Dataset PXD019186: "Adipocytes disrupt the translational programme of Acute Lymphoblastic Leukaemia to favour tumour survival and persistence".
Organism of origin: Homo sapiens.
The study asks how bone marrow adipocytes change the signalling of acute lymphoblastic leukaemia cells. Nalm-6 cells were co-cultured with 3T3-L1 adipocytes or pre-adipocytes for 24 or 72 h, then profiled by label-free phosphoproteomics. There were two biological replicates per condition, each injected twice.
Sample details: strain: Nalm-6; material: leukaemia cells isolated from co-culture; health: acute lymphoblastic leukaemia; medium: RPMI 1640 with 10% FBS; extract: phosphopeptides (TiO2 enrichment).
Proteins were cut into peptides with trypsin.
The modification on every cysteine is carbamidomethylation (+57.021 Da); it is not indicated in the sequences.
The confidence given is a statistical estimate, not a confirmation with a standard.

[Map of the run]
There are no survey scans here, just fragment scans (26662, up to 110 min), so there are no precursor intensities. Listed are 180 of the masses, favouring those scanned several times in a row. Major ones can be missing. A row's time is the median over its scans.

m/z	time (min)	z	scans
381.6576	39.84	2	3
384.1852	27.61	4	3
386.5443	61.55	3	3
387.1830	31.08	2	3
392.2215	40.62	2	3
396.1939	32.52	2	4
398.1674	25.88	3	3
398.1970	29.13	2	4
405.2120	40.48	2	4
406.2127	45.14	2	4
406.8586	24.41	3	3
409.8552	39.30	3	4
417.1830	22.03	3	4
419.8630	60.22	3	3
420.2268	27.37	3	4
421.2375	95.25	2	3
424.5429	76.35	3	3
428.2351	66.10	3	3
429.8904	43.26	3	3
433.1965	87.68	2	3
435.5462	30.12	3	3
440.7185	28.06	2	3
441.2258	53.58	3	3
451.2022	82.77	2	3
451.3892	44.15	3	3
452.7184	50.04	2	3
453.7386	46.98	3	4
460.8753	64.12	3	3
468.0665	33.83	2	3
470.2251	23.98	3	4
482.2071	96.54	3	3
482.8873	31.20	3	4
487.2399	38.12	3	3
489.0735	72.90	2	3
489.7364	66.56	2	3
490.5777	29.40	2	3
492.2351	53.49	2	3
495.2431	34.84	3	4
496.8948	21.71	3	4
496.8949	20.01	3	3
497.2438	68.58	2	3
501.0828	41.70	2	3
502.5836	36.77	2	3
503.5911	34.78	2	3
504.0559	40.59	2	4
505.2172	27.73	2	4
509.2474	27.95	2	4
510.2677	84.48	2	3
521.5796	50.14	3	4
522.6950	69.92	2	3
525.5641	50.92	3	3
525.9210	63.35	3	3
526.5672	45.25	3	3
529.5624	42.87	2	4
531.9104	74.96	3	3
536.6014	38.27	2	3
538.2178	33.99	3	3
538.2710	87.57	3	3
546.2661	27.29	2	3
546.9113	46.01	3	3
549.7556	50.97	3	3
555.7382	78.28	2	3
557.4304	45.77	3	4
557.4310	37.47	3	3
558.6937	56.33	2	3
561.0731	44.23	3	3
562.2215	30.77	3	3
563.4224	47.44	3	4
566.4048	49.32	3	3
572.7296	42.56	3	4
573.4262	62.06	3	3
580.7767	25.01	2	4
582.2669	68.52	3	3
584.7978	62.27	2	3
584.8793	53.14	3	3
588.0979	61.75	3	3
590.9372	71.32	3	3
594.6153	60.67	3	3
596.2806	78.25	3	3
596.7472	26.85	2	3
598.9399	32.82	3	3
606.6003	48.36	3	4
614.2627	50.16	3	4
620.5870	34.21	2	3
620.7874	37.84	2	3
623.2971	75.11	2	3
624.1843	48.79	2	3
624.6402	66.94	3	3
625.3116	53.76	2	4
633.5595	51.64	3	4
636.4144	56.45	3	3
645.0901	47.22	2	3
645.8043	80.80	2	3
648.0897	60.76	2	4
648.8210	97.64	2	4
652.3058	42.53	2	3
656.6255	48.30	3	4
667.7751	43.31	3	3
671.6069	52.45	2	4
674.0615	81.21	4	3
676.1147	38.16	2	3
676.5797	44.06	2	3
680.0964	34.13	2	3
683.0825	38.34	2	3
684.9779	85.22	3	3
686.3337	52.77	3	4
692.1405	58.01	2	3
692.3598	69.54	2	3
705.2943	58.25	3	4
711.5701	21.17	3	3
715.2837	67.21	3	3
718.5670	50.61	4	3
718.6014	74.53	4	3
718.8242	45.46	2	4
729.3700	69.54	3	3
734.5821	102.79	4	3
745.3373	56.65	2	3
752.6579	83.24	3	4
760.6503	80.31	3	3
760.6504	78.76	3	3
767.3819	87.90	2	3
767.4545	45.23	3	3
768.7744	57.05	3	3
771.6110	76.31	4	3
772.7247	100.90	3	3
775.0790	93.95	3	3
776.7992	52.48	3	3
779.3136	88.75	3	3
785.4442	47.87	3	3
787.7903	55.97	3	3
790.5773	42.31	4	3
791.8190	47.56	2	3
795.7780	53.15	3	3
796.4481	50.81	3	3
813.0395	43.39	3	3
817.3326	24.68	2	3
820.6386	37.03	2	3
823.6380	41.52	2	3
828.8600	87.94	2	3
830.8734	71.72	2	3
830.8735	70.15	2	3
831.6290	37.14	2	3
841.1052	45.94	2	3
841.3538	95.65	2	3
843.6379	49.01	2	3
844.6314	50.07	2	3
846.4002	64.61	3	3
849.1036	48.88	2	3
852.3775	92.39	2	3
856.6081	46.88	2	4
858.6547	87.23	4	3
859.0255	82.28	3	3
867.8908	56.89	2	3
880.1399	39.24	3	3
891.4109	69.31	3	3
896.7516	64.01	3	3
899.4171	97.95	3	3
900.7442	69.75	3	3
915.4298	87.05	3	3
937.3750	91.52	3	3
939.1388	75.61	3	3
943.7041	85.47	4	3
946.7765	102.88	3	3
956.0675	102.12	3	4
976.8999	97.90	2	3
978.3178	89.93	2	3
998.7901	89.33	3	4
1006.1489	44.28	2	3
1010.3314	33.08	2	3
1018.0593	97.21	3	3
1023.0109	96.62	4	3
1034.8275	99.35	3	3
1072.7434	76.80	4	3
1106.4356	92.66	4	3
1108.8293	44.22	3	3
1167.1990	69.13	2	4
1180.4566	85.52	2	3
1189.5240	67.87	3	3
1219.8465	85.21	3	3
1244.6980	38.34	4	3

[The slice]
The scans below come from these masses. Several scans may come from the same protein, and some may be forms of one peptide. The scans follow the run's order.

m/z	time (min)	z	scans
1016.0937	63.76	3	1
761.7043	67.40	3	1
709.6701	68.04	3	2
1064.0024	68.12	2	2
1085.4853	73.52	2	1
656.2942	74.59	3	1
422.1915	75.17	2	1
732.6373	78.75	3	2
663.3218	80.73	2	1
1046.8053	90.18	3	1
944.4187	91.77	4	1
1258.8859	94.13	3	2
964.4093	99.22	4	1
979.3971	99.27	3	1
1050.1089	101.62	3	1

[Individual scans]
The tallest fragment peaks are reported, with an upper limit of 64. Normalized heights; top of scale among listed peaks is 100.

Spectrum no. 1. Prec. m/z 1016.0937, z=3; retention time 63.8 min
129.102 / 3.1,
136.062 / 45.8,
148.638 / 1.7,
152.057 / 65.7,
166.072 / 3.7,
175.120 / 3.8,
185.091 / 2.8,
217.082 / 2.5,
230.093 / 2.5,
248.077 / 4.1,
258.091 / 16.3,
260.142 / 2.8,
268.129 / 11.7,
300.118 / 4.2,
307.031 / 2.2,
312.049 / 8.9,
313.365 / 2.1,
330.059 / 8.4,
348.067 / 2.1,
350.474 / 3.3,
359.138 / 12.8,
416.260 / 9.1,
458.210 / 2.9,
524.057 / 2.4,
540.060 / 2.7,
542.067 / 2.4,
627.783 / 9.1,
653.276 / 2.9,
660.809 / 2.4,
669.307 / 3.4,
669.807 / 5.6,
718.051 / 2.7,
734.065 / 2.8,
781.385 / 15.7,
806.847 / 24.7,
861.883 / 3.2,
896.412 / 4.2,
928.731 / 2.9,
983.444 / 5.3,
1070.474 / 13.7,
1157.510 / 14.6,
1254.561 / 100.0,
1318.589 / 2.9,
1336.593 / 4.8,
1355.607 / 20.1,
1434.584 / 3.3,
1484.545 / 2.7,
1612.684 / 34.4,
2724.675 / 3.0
Suggested sequence: MKS[+79.9663]SSSVTTSETQPCTPSSSDYSDLQR
Confidence: 20%
Close rivals: MKSS[+79.9663]SSVTTSETQPCTPSSSDYSDLQR, 15%; MKSSSS[+79.9663]VTTSETQPCTPSSSDYSDLQR, 15%; MKSSS[+79.9663]SVTTSETQPCTPSSSDYSDLQR, 15%
The site of the modification is ambiguous.
Annotated peaks (first sequence):
* 1254.561 = y11
* 1612.684 = y14
* 806.847 = y14++
* 1355.607 = y12
* 258.091 = PC internal
* 781.385 = y6
* 1157.510 = y10
* 1070.474 = y9
* 359.138 = PCT internal
* 627.783 = y11++
* 416.260 = y3
* 669.807 = y12-H2O++ M+1
* 983.444 = y8
* 1336.593 = b13-H3PO4
* 896.412 = y7
* 175.120 = y1
* 669.307 = y12-H2O++
* 1434.584 = b13
* 185.091 = PS internal
* 260.142 = b2
* 230.093 = PC-CO internal
* 217.082 = SE internal

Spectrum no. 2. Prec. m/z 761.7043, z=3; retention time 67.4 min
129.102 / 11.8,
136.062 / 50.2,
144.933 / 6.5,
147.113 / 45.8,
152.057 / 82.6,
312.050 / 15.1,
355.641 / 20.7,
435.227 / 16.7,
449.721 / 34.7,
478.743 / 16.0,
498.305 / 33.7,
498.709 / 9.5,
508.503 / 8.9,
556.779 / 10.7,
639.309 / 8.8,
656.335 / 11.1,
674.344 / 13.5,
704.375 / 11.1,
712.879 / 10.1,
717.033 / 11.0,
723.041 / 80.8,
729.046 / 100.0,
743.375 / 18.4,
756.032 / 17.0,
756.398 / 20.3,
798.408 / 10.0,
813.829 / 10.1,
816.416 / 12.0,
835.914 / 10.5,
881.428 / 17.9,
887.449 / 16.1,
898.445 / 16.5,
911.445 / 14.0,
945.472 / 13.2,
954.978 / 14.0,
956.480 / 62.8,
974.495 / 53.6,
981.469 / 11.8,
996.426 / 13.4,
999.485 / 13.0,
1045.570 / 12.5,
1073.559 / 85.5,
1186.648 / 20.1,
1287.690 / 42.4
Suggested sequence: RLIDSSGSASVLTHSS[+79.9663]SGNSLK
Confidence: 35%
Close rivals: RLIDSSGSASVLTHSSS[+79.9663]GNSLK, 30%; RLIDSSGSASVLTHSSSGNS[+79.9663]LK, 20%
The site of the modification is ambiguous.
Annotated peaks (first sequence):
* 729.046 = parent-H3PO4+++
* 1073.559 = b11
* 956.480 = b10-H2O
* 974.495 = b10
* 147.113 = y1
* 1287.690 = b13
* 449.721 = y9-H3PO4++
* 498.305 = b4
* 756.398 = b15++
* 1186.648 = b12
* 756.032 = parent-NH3+++
* 435.227 = b9-H2O++
* 898.445 = y9-H3PO4
* 887.449 = b9
* 478.743 = b10-H2O++
* 674.344 = y7-H3PO4
* 996.426 = y9
* 999.485 = y10-H3PO4
* 1045.570 = a11
* 816.416 = b8
* 129.102 = y1-H2O
* 704.375 = b14-NH3++
* 556.779 = y11-H3PO4++
* 712.879 = b14++
* 798.408 = b8-H2O
* 498.709 = y9++

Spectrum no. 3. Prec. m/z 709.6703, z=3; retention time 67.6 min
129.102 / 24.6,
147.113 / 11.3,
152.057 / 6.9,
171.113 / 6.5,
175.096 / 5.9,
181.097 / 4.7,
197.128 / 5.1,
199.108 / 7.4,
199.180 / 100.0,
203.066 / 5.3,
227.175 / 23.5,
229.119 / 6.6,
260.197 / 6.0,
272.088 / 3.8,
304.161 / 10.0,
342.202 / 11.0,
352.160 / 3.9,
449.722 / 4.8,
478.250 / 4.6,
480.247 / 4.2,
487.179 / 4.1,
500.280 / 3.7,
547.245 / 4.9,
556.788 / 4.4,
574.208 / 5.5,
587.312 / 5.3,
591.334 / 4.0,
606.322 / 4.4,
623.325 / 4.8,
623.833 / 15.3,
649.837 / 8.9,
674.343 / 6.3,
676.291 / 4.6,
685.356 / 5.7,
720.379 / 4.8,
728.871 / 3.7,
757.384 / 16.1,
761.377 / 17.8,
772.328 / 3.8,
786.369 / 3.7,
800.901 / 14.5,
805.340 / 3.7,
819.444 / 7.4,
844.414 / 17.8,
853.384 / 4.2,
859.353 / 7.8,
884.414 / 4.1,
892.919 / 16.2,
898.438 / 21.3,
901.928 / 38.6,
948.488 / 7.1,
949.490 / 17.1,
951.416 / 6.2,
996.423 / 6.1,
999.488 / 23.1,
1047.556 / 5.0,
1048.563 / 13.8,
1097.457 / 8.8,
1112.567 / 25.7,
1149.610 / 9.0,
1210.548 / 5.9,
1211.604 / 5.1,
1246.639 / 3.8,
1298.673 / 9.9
Suggested sequence: LIDSSGSASVLTHSSSGNS[+79.9663]LK
Confidence: 70%
Close rivals: LIDSSGSASVLTHSSS[+79.9663]GNSLK, 25%
The site of the modification is ambiguous.
Annotated peaks (first sequence):
* 199.180 = a2
* 901.928 = y19-H3PO4++
* 1112.567 = y11-H3PO4
* 129.102 = y1-H2O
* 227.175 = b2
* 999.488 = y10-H3PO4
* 898.438 = y9-H3PO4
* 844.414 = y18-H3PO4++
* 761.377 = y8-H3PO4
* 757.384 = y16-H3PO4++
* 800.901 = y17-H3PO4++
* 147.113 = y1
* 342.202 = b3
* 1298.673 = y13-H3PO4
* 649.837 = y13-H3PO4++
* 1097.457 = y10
* 859.353 = y8
* 229.119 = ID internal
* 674.343 = y7-H3PO4
* 996.423 = y9
* 260.197 = y2
* 1210.548 = y11
* 685.356 = y14-H3PO4++
* 203.066 = DS internal
* 587.312 = y6-H3PO4
* 449.722 = y9-H3PO4++
* 556.788 = y11-H3PO4++
* 606.322 = y12-H3PO4++
* 772.328 = y7
* 500.280 = y5-H3PO4
* 728.871 = y15-H3PO4++

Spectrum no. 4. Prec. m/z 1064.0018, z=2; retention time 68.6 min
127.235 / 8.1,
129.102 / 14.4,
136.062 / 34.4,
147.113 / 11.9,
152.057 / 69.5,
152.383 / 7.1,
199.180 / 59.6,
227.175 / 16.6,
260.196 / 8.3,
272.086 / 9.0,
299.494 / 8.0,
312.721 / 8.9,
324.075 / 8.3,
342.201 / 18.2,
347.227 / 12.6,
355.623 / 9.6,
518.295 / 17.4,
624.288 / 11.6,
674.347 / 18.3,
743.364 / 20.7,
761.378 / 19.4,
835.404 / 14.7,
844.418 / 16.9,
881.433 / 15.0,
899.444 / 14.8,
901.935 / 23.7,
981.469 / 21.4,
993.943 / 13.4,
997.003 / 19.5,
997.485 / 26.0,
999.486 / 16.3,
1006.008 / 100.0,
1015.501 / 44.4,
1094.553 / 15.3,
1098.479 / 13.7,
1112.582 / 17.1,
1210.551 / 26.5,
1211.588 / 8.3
Suggested sequence: LIDSSGSASVLTHSSS[+79.9663]GNSLK
Confidence: 60%
Close rivals: LIDSSGSASVLTHSS[+79.9663]SGNSLK, 20%; LIDSSGSASVLTHS[+79.9663]SSGNSLK, 15%
The site of the modification is ambiguous.
Annotated peaks (first sequence):
* 199.180 = a2
* 1210.551 = y11
* 901.935 = y19-H3PO4++
* 761.378 = y8-H3PO4
* 674.347 = y7-H3PO4
* 342.201 = b3
* 518.295 = y5
* 1112.582 = y11-H3PO4
* 844.418 = y18-H3PO4++
* 227.175 = b2
* 999.486 = y10-H3PO4
* 899.444 = b10-H2O
* 129.102 = y1-H2O
* 347.227 = y3
* 147.113 = y1
* 260.196 = y2

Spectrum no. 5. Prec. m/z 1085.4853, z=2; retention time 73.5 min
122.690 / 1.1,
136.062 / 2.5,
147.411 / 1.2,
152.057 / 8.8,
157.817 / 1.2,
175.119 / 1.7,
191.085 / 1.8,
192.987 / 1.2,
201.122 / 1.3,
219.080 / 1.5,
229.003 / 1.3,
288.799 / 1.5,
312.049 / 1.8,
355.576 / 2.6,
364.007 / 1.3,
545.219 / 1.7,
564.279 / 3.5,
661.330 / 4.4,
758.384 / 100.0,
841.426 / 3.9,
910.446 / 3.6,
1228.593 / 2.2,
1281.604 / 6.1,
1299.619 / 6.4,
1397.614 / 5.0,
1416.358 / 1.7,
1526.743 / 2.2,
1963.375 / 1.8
Suggested sequence: LSMSQGAVANANST[+79.9663]PPPYER
Confidence: 70%
Close rivals: LSMSQGAVANANS[+79.9663]TPPPYER, 10%; LSMS[+79.9663]QGAVANANSTPPPYER, 10%
The site of the modification is ambiguous.
Annotated peaks (first sequence):
* 758.384 = y6
* 661.330 = y5
* 841.426 = y7-H3PO4
* 564.279 = y4
* 191.085 = SM-CO internal
* 175.119 = y1
* 219.080 = SM internal
* 201.122 = b2

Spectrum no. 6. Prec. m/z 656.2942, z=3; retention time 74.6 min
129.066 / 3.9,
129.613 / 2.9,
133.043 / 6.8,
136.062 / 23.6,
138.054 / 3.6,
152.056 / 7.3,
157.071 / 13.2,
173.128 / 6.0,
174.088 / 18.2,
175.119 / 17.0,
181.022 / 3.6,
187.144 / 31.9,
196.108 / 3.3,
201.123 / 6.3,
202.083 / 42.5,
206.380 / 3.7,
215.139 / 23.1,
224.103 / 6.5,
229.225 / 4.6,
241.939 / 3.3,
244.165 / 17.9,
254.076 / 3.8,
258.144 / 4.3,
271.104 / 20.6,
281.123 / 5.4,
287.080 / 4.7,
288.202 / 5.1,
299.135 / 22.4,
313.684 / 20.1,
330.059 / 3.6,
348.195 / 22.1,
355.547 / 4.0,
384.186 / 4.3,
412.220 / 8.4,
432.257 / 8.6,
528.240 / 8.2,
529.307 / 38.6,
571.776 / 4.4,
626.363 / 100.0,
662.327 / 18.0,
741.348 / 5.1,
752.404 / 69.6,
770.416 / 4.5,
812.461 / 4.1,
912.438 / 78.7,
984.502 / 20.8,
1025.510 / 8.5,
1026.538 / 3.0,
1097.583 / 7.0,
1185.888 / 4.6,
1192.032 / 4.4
Suggested sequence: NSSLGSPSNLCGS[+79.9663]PPGSIR
Confidence: 99%
Close rivals: none found
Annotated peaks:
* 626.363 = y6
* 912.438 = y9-H3PO4
* 752.404 = y8-H3PO4
* 202.083 = b2
* 529.307 = y5
* 299.135 = PSN internal
* 348.195 = y7-H3PO4++
* 271.104 = b3-H2O
* 313.684 = y6++
* 174.088 = a2
* 662.327 = y13-H3PO4++
* 175.119 = y1
* 432.257 = y4
* 412.220 = PSNL internal
* 528.240 = b6-H2O
* 133.043 = imm. C(cam)
* 201.123 = SL internal
* 173.128 = SL-CO internal
* 281.123 = PSN-H2O internal
* 288.202 = y2
* 384.186 = b4-H2O
* 258.144 = SLG internal

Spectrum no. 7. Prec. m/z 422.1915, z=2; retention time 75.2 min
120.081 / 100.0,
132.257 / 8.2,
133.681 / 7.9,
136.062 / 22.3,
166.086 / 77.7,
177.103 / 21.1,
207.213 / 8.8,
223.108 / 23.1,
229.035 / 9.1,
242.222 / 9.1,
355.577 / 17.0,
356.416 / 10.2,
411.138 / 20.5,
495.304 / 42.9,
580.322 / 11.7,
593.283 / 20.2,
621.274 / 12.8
Suggested sequence: SRS[+79.9663]PLGF
Confidence: 80%
Close rivals: S[+79.9663]RSPLGF, 15%
The site of the modification is ambiguous.
Annotated peaks (first sequence):
* 120.081 = imm. F
* 166.086 = y1
* 223.108 = y2
* 411.138 = b3
* 593.283 = a5
* 621.274 = b5
* 580.322 = b6-H3PO4

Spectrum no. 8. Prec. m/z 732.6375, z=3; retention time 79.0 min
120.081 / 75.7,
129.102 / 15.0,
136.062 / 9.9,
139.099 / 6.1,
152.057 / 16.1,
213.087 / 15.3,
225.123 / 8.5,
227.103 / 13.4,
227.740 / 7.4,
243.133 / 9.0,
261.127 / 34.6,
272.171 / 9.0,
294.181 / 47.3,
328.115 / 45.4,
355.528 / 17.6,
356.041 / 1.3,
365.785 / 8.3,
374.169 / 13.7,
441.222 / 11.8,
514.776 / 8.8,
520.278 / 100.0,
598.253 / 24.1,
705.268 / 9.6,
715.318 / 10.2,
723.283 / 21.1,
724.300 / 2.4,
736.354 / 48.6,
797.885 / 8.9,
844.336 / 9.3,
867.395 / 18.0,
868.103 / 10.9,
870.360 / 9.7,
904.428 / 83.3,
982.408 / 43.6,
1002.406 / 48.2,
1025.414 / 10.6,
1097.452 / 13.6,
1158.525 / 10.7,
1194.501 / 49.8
Suggested sequence: RSQS[+79.9663]TTFNPDDMSEPEFK
Confidence: 50%
Close rivals: RS[+79.9663]QSTTFNPDDMSEPEFK, 40%; RSQST[+79.9663]TFNPDDMSEPEFK, 5%
The site of the modification is ambiguous.
Annotated peaks (first sequence):
* 520.278 = y4
* 904.428 = b8-H3PO4
* 120.081 = imm. F
* 1194.501 = y10
* 736.354 = y6
* 1002.406 = b8
* 294.181 = y2
* 328.115 = PDD internal
* 723.283 = b6-H2O
* 867.395 = y7
* 213.087 = PD internal
* 129.102 = y1-H2O
* 374.169 = PEF internal
* 1097.452 = y9
* 227.103 = EP internal
* 441.222 = b4-H3PO4
* 870.360 = b7-H2O

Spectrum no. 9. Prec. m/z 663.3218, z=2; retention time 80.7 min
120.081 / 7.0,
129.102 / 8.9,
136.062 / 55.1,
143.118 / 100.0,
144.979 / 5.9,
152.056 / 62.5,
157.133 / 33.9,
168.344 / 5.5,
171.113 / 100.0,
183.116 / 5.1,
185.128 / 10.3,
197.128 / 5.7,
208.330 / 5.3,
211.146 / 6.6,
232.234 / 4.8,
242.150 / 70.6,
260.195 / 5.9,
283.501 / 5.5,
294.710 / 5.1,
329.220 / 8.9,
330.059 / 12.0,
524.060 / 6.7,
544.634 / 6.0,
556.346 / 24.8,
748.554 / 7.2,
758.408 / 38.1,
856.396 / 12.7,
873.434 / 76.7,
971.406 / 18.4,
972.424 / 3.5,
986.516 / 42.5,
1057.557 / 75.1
Suggested sequence: AVALDSDNIS[+79.9663]LK
Confidence: 99%
Close rivals: none found
Annotated peaks:
* 171.113 = b2
* 143.118 = a2
* 873.434 = y8-H3PO4
* 1057.557 = y10-H3PO4
* 242.150 = b3
* 986.516 = y9-H3PO4
* 758.408 = y7-H3PO4
* 157.133 = AL-CO internal
* 556.346 = y5-H3PO4
* 971.406 = y8
* 185.128 = AL internal
* 329.220 = y3-H3PO4
* 129.102 = y1-H2O
* 260.195 = y2

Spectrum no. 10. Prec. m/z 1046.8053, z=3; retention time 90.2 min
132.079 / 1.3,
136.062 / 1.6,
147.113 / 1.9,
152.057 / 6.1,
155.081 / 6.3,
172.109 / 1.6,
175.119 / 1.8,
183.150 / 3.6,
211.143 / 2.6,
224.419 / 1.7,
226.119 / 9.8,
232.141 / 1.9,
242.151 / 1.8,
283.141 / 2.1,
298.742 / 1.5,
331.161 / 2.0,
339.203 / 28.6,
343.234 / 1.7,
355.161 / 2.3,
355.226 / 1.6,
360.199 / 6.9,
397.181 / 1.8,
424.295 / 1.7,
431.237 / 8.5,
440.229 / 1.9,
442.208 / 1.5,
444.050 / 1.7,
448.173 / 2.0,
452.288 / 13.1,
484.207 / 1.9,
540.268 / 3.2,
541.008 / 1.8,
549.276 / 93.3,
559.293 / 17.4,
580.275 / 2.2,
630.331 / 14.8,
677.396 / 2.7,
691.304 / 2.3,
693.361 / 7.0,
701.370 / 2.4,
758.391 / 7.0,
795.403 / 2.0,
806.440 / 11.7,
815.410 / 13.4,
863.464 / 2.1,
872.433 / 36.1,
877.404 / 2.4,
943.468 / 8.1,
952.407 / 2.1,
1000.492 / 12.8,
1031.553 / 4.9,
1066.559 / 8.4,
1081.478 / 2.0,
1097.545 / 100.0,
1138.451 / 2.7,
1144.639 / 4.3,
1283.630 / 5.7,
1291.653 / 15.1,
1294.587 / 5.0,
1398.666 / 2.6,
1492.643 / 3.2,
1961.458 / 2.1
Suggested sequence: PLQLPGAEGPAIS[+79.9663]DGEEGGGEPGAGGGAAGAAGAGR
Confidence: 99%
Close rivals: none found
Annotated peaks:
* 1097.545 = y15
* 549.276 = y15++
* 872.433 = y12
* 339.203 = b3
* 559.293 = y7
* 630.331 = y8
* 815.410 = y11
* 452.288 = b4
* 1000.492 = y14
* 806.440 = b8
* 226.119 = PGA internal
* 431.237 = y5
* 943.468 = y13
* 758.391 = y10
* 360.199 = y4
* 155.081 = PG internal
* 1031.553 = b11
* 1144.639 = b12
* 183.150 = a2
* 677.396 = b7
* 211.143 = b2
* 701.370 = y9
* 355.161 = PGAE internal
* 863.464 = b9
* 283.141 = PGAG internal
* 232.141 = y2
* 175.119 = y1
* 242.151 = LQ internal
* 397.181 = PGAGGG internal
* 424.295 = a4

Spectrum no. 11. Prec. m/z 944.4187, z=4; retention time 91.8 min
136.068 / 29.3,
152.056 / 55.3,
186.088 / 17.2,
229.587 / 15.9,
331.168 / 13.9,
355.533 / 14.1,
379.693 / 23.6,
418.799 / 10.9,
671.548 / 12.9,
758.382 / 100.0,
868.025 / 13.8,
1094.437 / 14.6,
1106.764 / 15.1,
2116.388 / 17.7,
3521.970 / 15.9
Suggested sequence: GQPGNAYDGAGQPSAAYLSMSQGAVANANST[+79.9663]PPPYER
Confidence: 15%
Close rivals: GQPGNAY[+79.9663]DGAGQPSAAYLSMSQGAVANANSTPPPYER, 10%; GQPGNAYDGAGQPSAAY[+79.9663]LSMSQGAVANANSTPPPYER, 10%; GQPGNAYDGAGQPSAAYLSMSQGAVANANS[+79.9663]TPPPYER, 10%
The site of the modification is ambiguous.
Annotated peaks (first sequence):
* 758.382 = y6
* 379.693 = y6++
* 186.088 = b2
* 331.168 = y5++

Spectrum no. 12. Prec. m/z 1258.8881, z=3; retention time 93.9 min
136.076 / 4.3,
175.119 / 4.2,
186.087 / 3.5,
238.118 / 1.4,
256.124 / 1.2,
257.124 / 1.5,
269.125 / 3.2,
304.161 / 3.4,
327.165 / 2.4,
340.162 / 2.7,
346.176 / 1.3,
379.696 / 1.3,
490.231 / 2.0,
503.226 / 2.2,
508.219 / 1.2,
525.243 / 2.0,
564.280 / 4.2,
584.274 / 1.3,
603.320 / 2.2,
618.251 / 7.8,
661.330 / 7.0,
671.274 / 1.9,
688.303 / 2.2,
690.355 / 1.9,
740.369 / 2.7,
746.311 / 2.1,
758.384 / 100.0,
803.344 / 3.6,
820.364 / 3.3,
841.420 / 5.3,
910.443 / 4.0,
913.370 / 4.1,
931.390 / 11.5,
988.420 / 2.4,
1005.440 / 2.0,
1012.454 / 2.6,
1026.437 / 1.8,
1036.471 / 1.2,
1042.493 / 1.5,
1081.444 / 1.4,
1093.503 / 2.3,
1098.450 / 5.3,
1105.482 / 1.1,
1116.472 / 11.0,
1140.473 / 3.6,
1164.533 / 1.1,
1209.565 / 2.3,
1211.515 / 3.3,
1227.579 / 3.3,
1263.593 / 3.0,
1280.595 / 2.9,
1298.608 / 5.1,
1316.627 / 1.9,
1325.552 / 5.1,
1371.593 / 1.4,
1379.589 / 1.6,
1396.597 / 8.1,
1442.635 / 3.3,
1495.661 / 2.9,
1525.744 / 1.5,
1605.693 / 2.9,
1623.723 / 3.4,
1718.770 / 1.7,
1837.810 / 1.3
Suggested sequence: GQPGNAYDGAGQPSAAYLSMSQGAVANANST[+79.9663]PPPYER
Confidence: 90%
Close rivals: GQPGNAYDGAGQPSAAYLSMSQGAVANANS[+79.9663]TPPPYER, 10%
The site of the modification is ambiguous.
Annotated peaks (first sequence):
* 758.384 = y6
* 931.390 = b10
* 1116.472 = b12
* 1396.597 = y12
* 618.251 = PGNAYD internal
* 661.330 = y5
* 1098.450 = b12-H2O
* 841.420 = y7-H3PO4
* 1298.608 = y12-H3PO4
* 1325.552 = y11
* 136.076 = imm. Y
* 175.119 = y1
* 564.280 = y4
* 913.370 = b10-H2O
* 803.344 = b8
* 1140.473 = y9
* 186.087 = b2
* 1623.723 = y15
* 304.161 = y2
* 1211.515 = y10
* 1227.579 = y11-H3PO4
* 1442.635 = b16
* 269.125 = PGN internal
* 1605.693 = b17
* 1495.661 = y13
* 740.369 = y6-H2O
* 340.162 = b4
* 327.165 = PSAA internal
* 988.420 = b11
* 688.303 = b7
* 503.226 = PGNAY internal
* 525.243 = b6
* 490.231 = PSAAY internal
* 671.274 = b7-NH3
* 1026.437 = y8
* 1718.770 = b18
* 1042.493 = y9-H3PO4
* 1525.744 = y15-H3PO4
* 257.124 = AGQ internal
* 1371.593 = b15
* 379.696 = y6++
* 584.274 = PPPYE internal
* 508.219 = b6-NH3

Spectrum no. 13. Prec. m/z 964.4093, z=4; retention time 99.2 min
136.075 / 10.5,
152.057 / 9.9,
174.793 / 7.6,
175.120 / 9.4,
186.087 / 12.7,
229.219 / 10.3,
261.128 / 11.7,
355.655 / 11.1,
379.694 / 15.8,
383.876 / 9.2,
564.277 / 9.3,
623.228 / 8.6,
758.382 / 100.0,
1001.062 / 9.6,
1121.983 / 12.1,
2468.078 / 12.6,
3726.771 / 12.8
Suggested sequence: no confident match

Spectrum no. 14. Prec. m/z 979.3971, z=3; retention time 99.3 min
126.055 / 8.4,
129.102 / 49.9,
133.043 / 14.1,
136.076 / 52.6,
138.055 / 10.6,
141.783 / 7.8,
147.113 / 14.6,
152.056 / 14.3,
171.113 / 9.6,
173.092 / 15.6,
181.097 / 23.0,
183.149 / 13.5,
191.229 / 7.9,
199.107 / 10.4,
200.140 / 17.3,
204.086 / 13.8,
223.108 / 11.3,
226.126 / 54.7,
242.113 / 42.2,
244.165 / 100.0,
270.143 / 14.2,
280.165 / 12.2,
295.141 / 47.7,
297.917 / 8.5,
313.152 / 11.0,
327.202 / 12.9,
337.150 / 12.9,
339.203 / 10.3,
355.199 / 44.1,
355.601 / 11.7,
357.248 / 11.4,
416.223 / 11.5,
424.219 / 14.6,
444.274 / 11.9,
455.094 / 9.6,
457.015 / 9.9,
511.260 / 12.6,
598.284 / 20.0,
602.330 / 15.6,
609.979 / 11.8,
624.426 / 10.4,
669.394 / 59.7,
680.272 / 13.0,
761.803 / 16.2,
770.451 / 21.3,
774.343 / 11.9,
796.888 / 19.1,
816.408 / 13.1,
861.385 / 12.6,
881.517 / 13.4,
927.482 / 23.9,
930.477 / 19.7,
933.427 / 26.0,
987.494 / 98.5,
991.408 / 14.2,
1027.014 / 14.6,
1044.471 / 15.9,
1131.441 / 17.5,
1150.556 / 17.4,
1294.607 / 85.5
Suggested sequence: TAS[+79.9663]ISS[+79.9663]S[+79.9663]PSEGTPTVGSYGCTPQSLPK
Confidence: 25%
Close rivals: TAS[+79.9663]ISS[+79.9663]SPSEGT[+79.9663]PTVGSYGCTPQSLPK, 20%; TAS[+79.9663]IS[+79.9663]SS[+79.9663]PSEGTPTVGSYGCTPQSLPK, 15%; TAS[+79.9663]IS[+79.9663]SSPSEGT[+79.9663]PTVGSYGCTPQSLPK, 10%
The site of the modification is ambiguous.
Annotated peaks (first sequence):
* 244.165 = y2
* 987.494 = y9
* 1294.607 = y12
* 669.394 = y6
* 136.076 = imm. Y
* 129.102 = y1-H2O
* 295.141 = PQS-H2O internal
* 355.199 = b4-H3PO4
* 242.113 = b3-H3PO4
* 181.097 = TP-H2O internal
* 770.451 = y7
* 930.477 = y8
* 1150.556 = y10
* 173.092 = b2
* 147.113 = y1
* 133.043 = imm. C(cam)
* 444.274 = y4
* 357.248 = y3
* 313.152 = PQS internal
* 199.107 = TP internal
* 171.113 = TP-CO internal

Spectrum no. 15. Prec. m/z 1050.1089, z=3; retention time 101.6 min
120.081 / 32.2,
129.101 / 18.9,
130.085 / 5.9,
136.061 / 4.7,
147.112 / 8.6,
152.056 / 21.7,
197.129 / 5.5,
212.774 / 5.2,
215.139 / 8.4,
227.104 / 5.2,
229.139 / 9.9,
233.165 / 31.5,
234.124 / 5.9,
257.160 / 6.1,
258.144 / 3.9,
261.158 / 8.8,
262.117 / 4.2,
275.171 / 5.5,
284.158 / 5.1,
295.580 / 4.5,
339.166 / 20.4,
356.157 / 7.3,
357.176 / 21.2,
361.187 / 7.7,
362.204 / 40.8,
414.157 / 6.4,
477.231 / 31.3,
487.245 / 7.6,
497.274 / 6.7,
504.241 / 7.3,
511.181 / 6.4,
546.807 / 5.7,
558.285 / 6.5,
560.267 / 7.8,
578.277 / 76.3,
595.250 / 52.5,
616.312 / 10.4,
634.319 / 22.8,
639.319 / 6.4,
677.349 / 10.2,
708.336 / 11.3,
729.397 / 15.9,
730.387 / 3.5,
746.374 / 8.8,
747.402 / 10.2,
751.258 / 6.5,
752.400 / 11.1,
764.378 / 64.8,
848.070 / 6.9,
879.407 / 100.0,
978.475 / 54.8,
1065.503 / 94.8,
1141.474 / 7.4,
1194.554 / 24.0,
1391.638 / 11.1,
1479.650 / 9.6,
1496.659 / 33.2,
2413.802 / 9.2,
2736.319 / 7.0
Suggested sequence: LFSGTQISTIAES[+79.9663]EDS[+79.9663]QESVDSVTDSQK
Confidence: 30%
Close rivals: LFSGTQIST[+79.9663]IAESEDS[+79.9663]QESVDSVTDSQK, 25%; LFSGTQIS[+79.9663]TIAESEDS[+79.9663]QESVDSVTDSQK, 20%; LFSGTQIST[+79.9663]IAES[+79.9663]EDSQESVDSVTDSQK, 10%
The site of the modification is ambiguous.
Annotated peaks (first sequence):
* 879.407 = y8
* 1065.503 = y10
* 578.277 = y5
* 764.378 = y7
* 978.475 = y9
* 362.204 = y3
* 120.081 = imm. F
* 233.165 = a2
* 477.231 = y4
* 1194.554 = y11
* 634.319 = b6
* 129.101 = y1-H2O
* 729.397 = b7-H2O
* 1391.638 = y13-H3PO4
* 616.312 = b6-H2O
* 677.349 = y6
* 747.402 = b7
* 746.374 = y7-H2O
* 261.158 = b2
* 147.112 = y1
* 215.139 = TI internal
* 560.267 = y5-H2O
* 257.160 = y2-H2O
* 130.085 = y1-NH3
* 197.129 = TI-H2O internal
* 275.171 = y2
* 258.144 = y2-NH3

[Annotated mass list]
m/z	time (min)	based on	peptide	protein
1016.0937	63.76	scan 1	MKS[+79.9663]SSSVTTSETQPCTPSSSDYSDLQR (only a guess)	VASP, if the peptide is right
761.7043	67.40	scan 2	RLIDSSGSASVLTHSS[+79.9663]SGNSLK (site uncertain)	OSBPL9
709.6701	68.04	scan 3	LIDSSGSASVLTHSSSGNS[+79.9663]LK (site uncertain)	OSBPL9
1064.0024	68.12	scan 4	LIDSSGSASVLTHSSS[+79.9663]GNSLK (site uncertain)	OSBPL9
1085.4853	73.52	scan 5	LSMSQGAVANANST[+79.9663]PPPYER (site uncertain)	RBM14
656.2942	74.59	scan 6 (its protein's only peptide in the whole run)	NSSLGSPSNLCGS[+79.9663]PPGSIR	UNK (rests on one peptide)
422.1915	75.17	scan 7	SRS[+79.9663]PLGF (site uncertain)	RBM12B
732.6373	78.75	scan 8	RSQS[+79.9663]TTFNPDDMSEPEFK (site uncertain)	PPFIBP1
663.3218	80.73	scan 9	AVALDSDNIS[+79.9663]LK	NAV1
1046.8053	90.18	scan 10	PLQLPGAEGPAIS[+79.9663]DGEEGGGEPGAGGGAAGAAGAGR	LARP1
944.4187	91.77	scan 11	GQPGNAYDGAGQPSAAYLSMSQGAVANANST[+79.9663]PPPYER (only a guess)	RBM14, if the peptide is right
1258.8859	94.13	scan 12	GQPGNAYDGAGQPSAAYLSMSQGAVANANST[+79.9663]PPPYER (site uncertain)	RBM14
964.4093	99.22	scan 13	unknown	-
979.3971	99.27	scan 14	TAS[+79.9663]ISS[+79.9663]S[+79.9663]PSEGTPTVGSYGCTPQSLPK (only a guess)	LARP1, if the peptide is right
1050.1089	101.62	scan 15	LFSGTQISTIAES[+79.9663]EDS[+79.9663]QESVDSVTDSQK (site uncertain)	CREB1 (or a close relative)

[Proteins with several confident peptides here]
- Scans 2, 3 and 4: 2 peptides of Oxysterol-binding protein-related protein 9 (OSBPL9, Q96SU4). These scans cover residues 310-331 of its 736 residues.
- Scans 5 and 12: 2 peptides of RNA-binding protein 14 (RBM14, Q96PK6). These scans cover residues 542-578 of its 669 residues. Scan 11 may belong here too.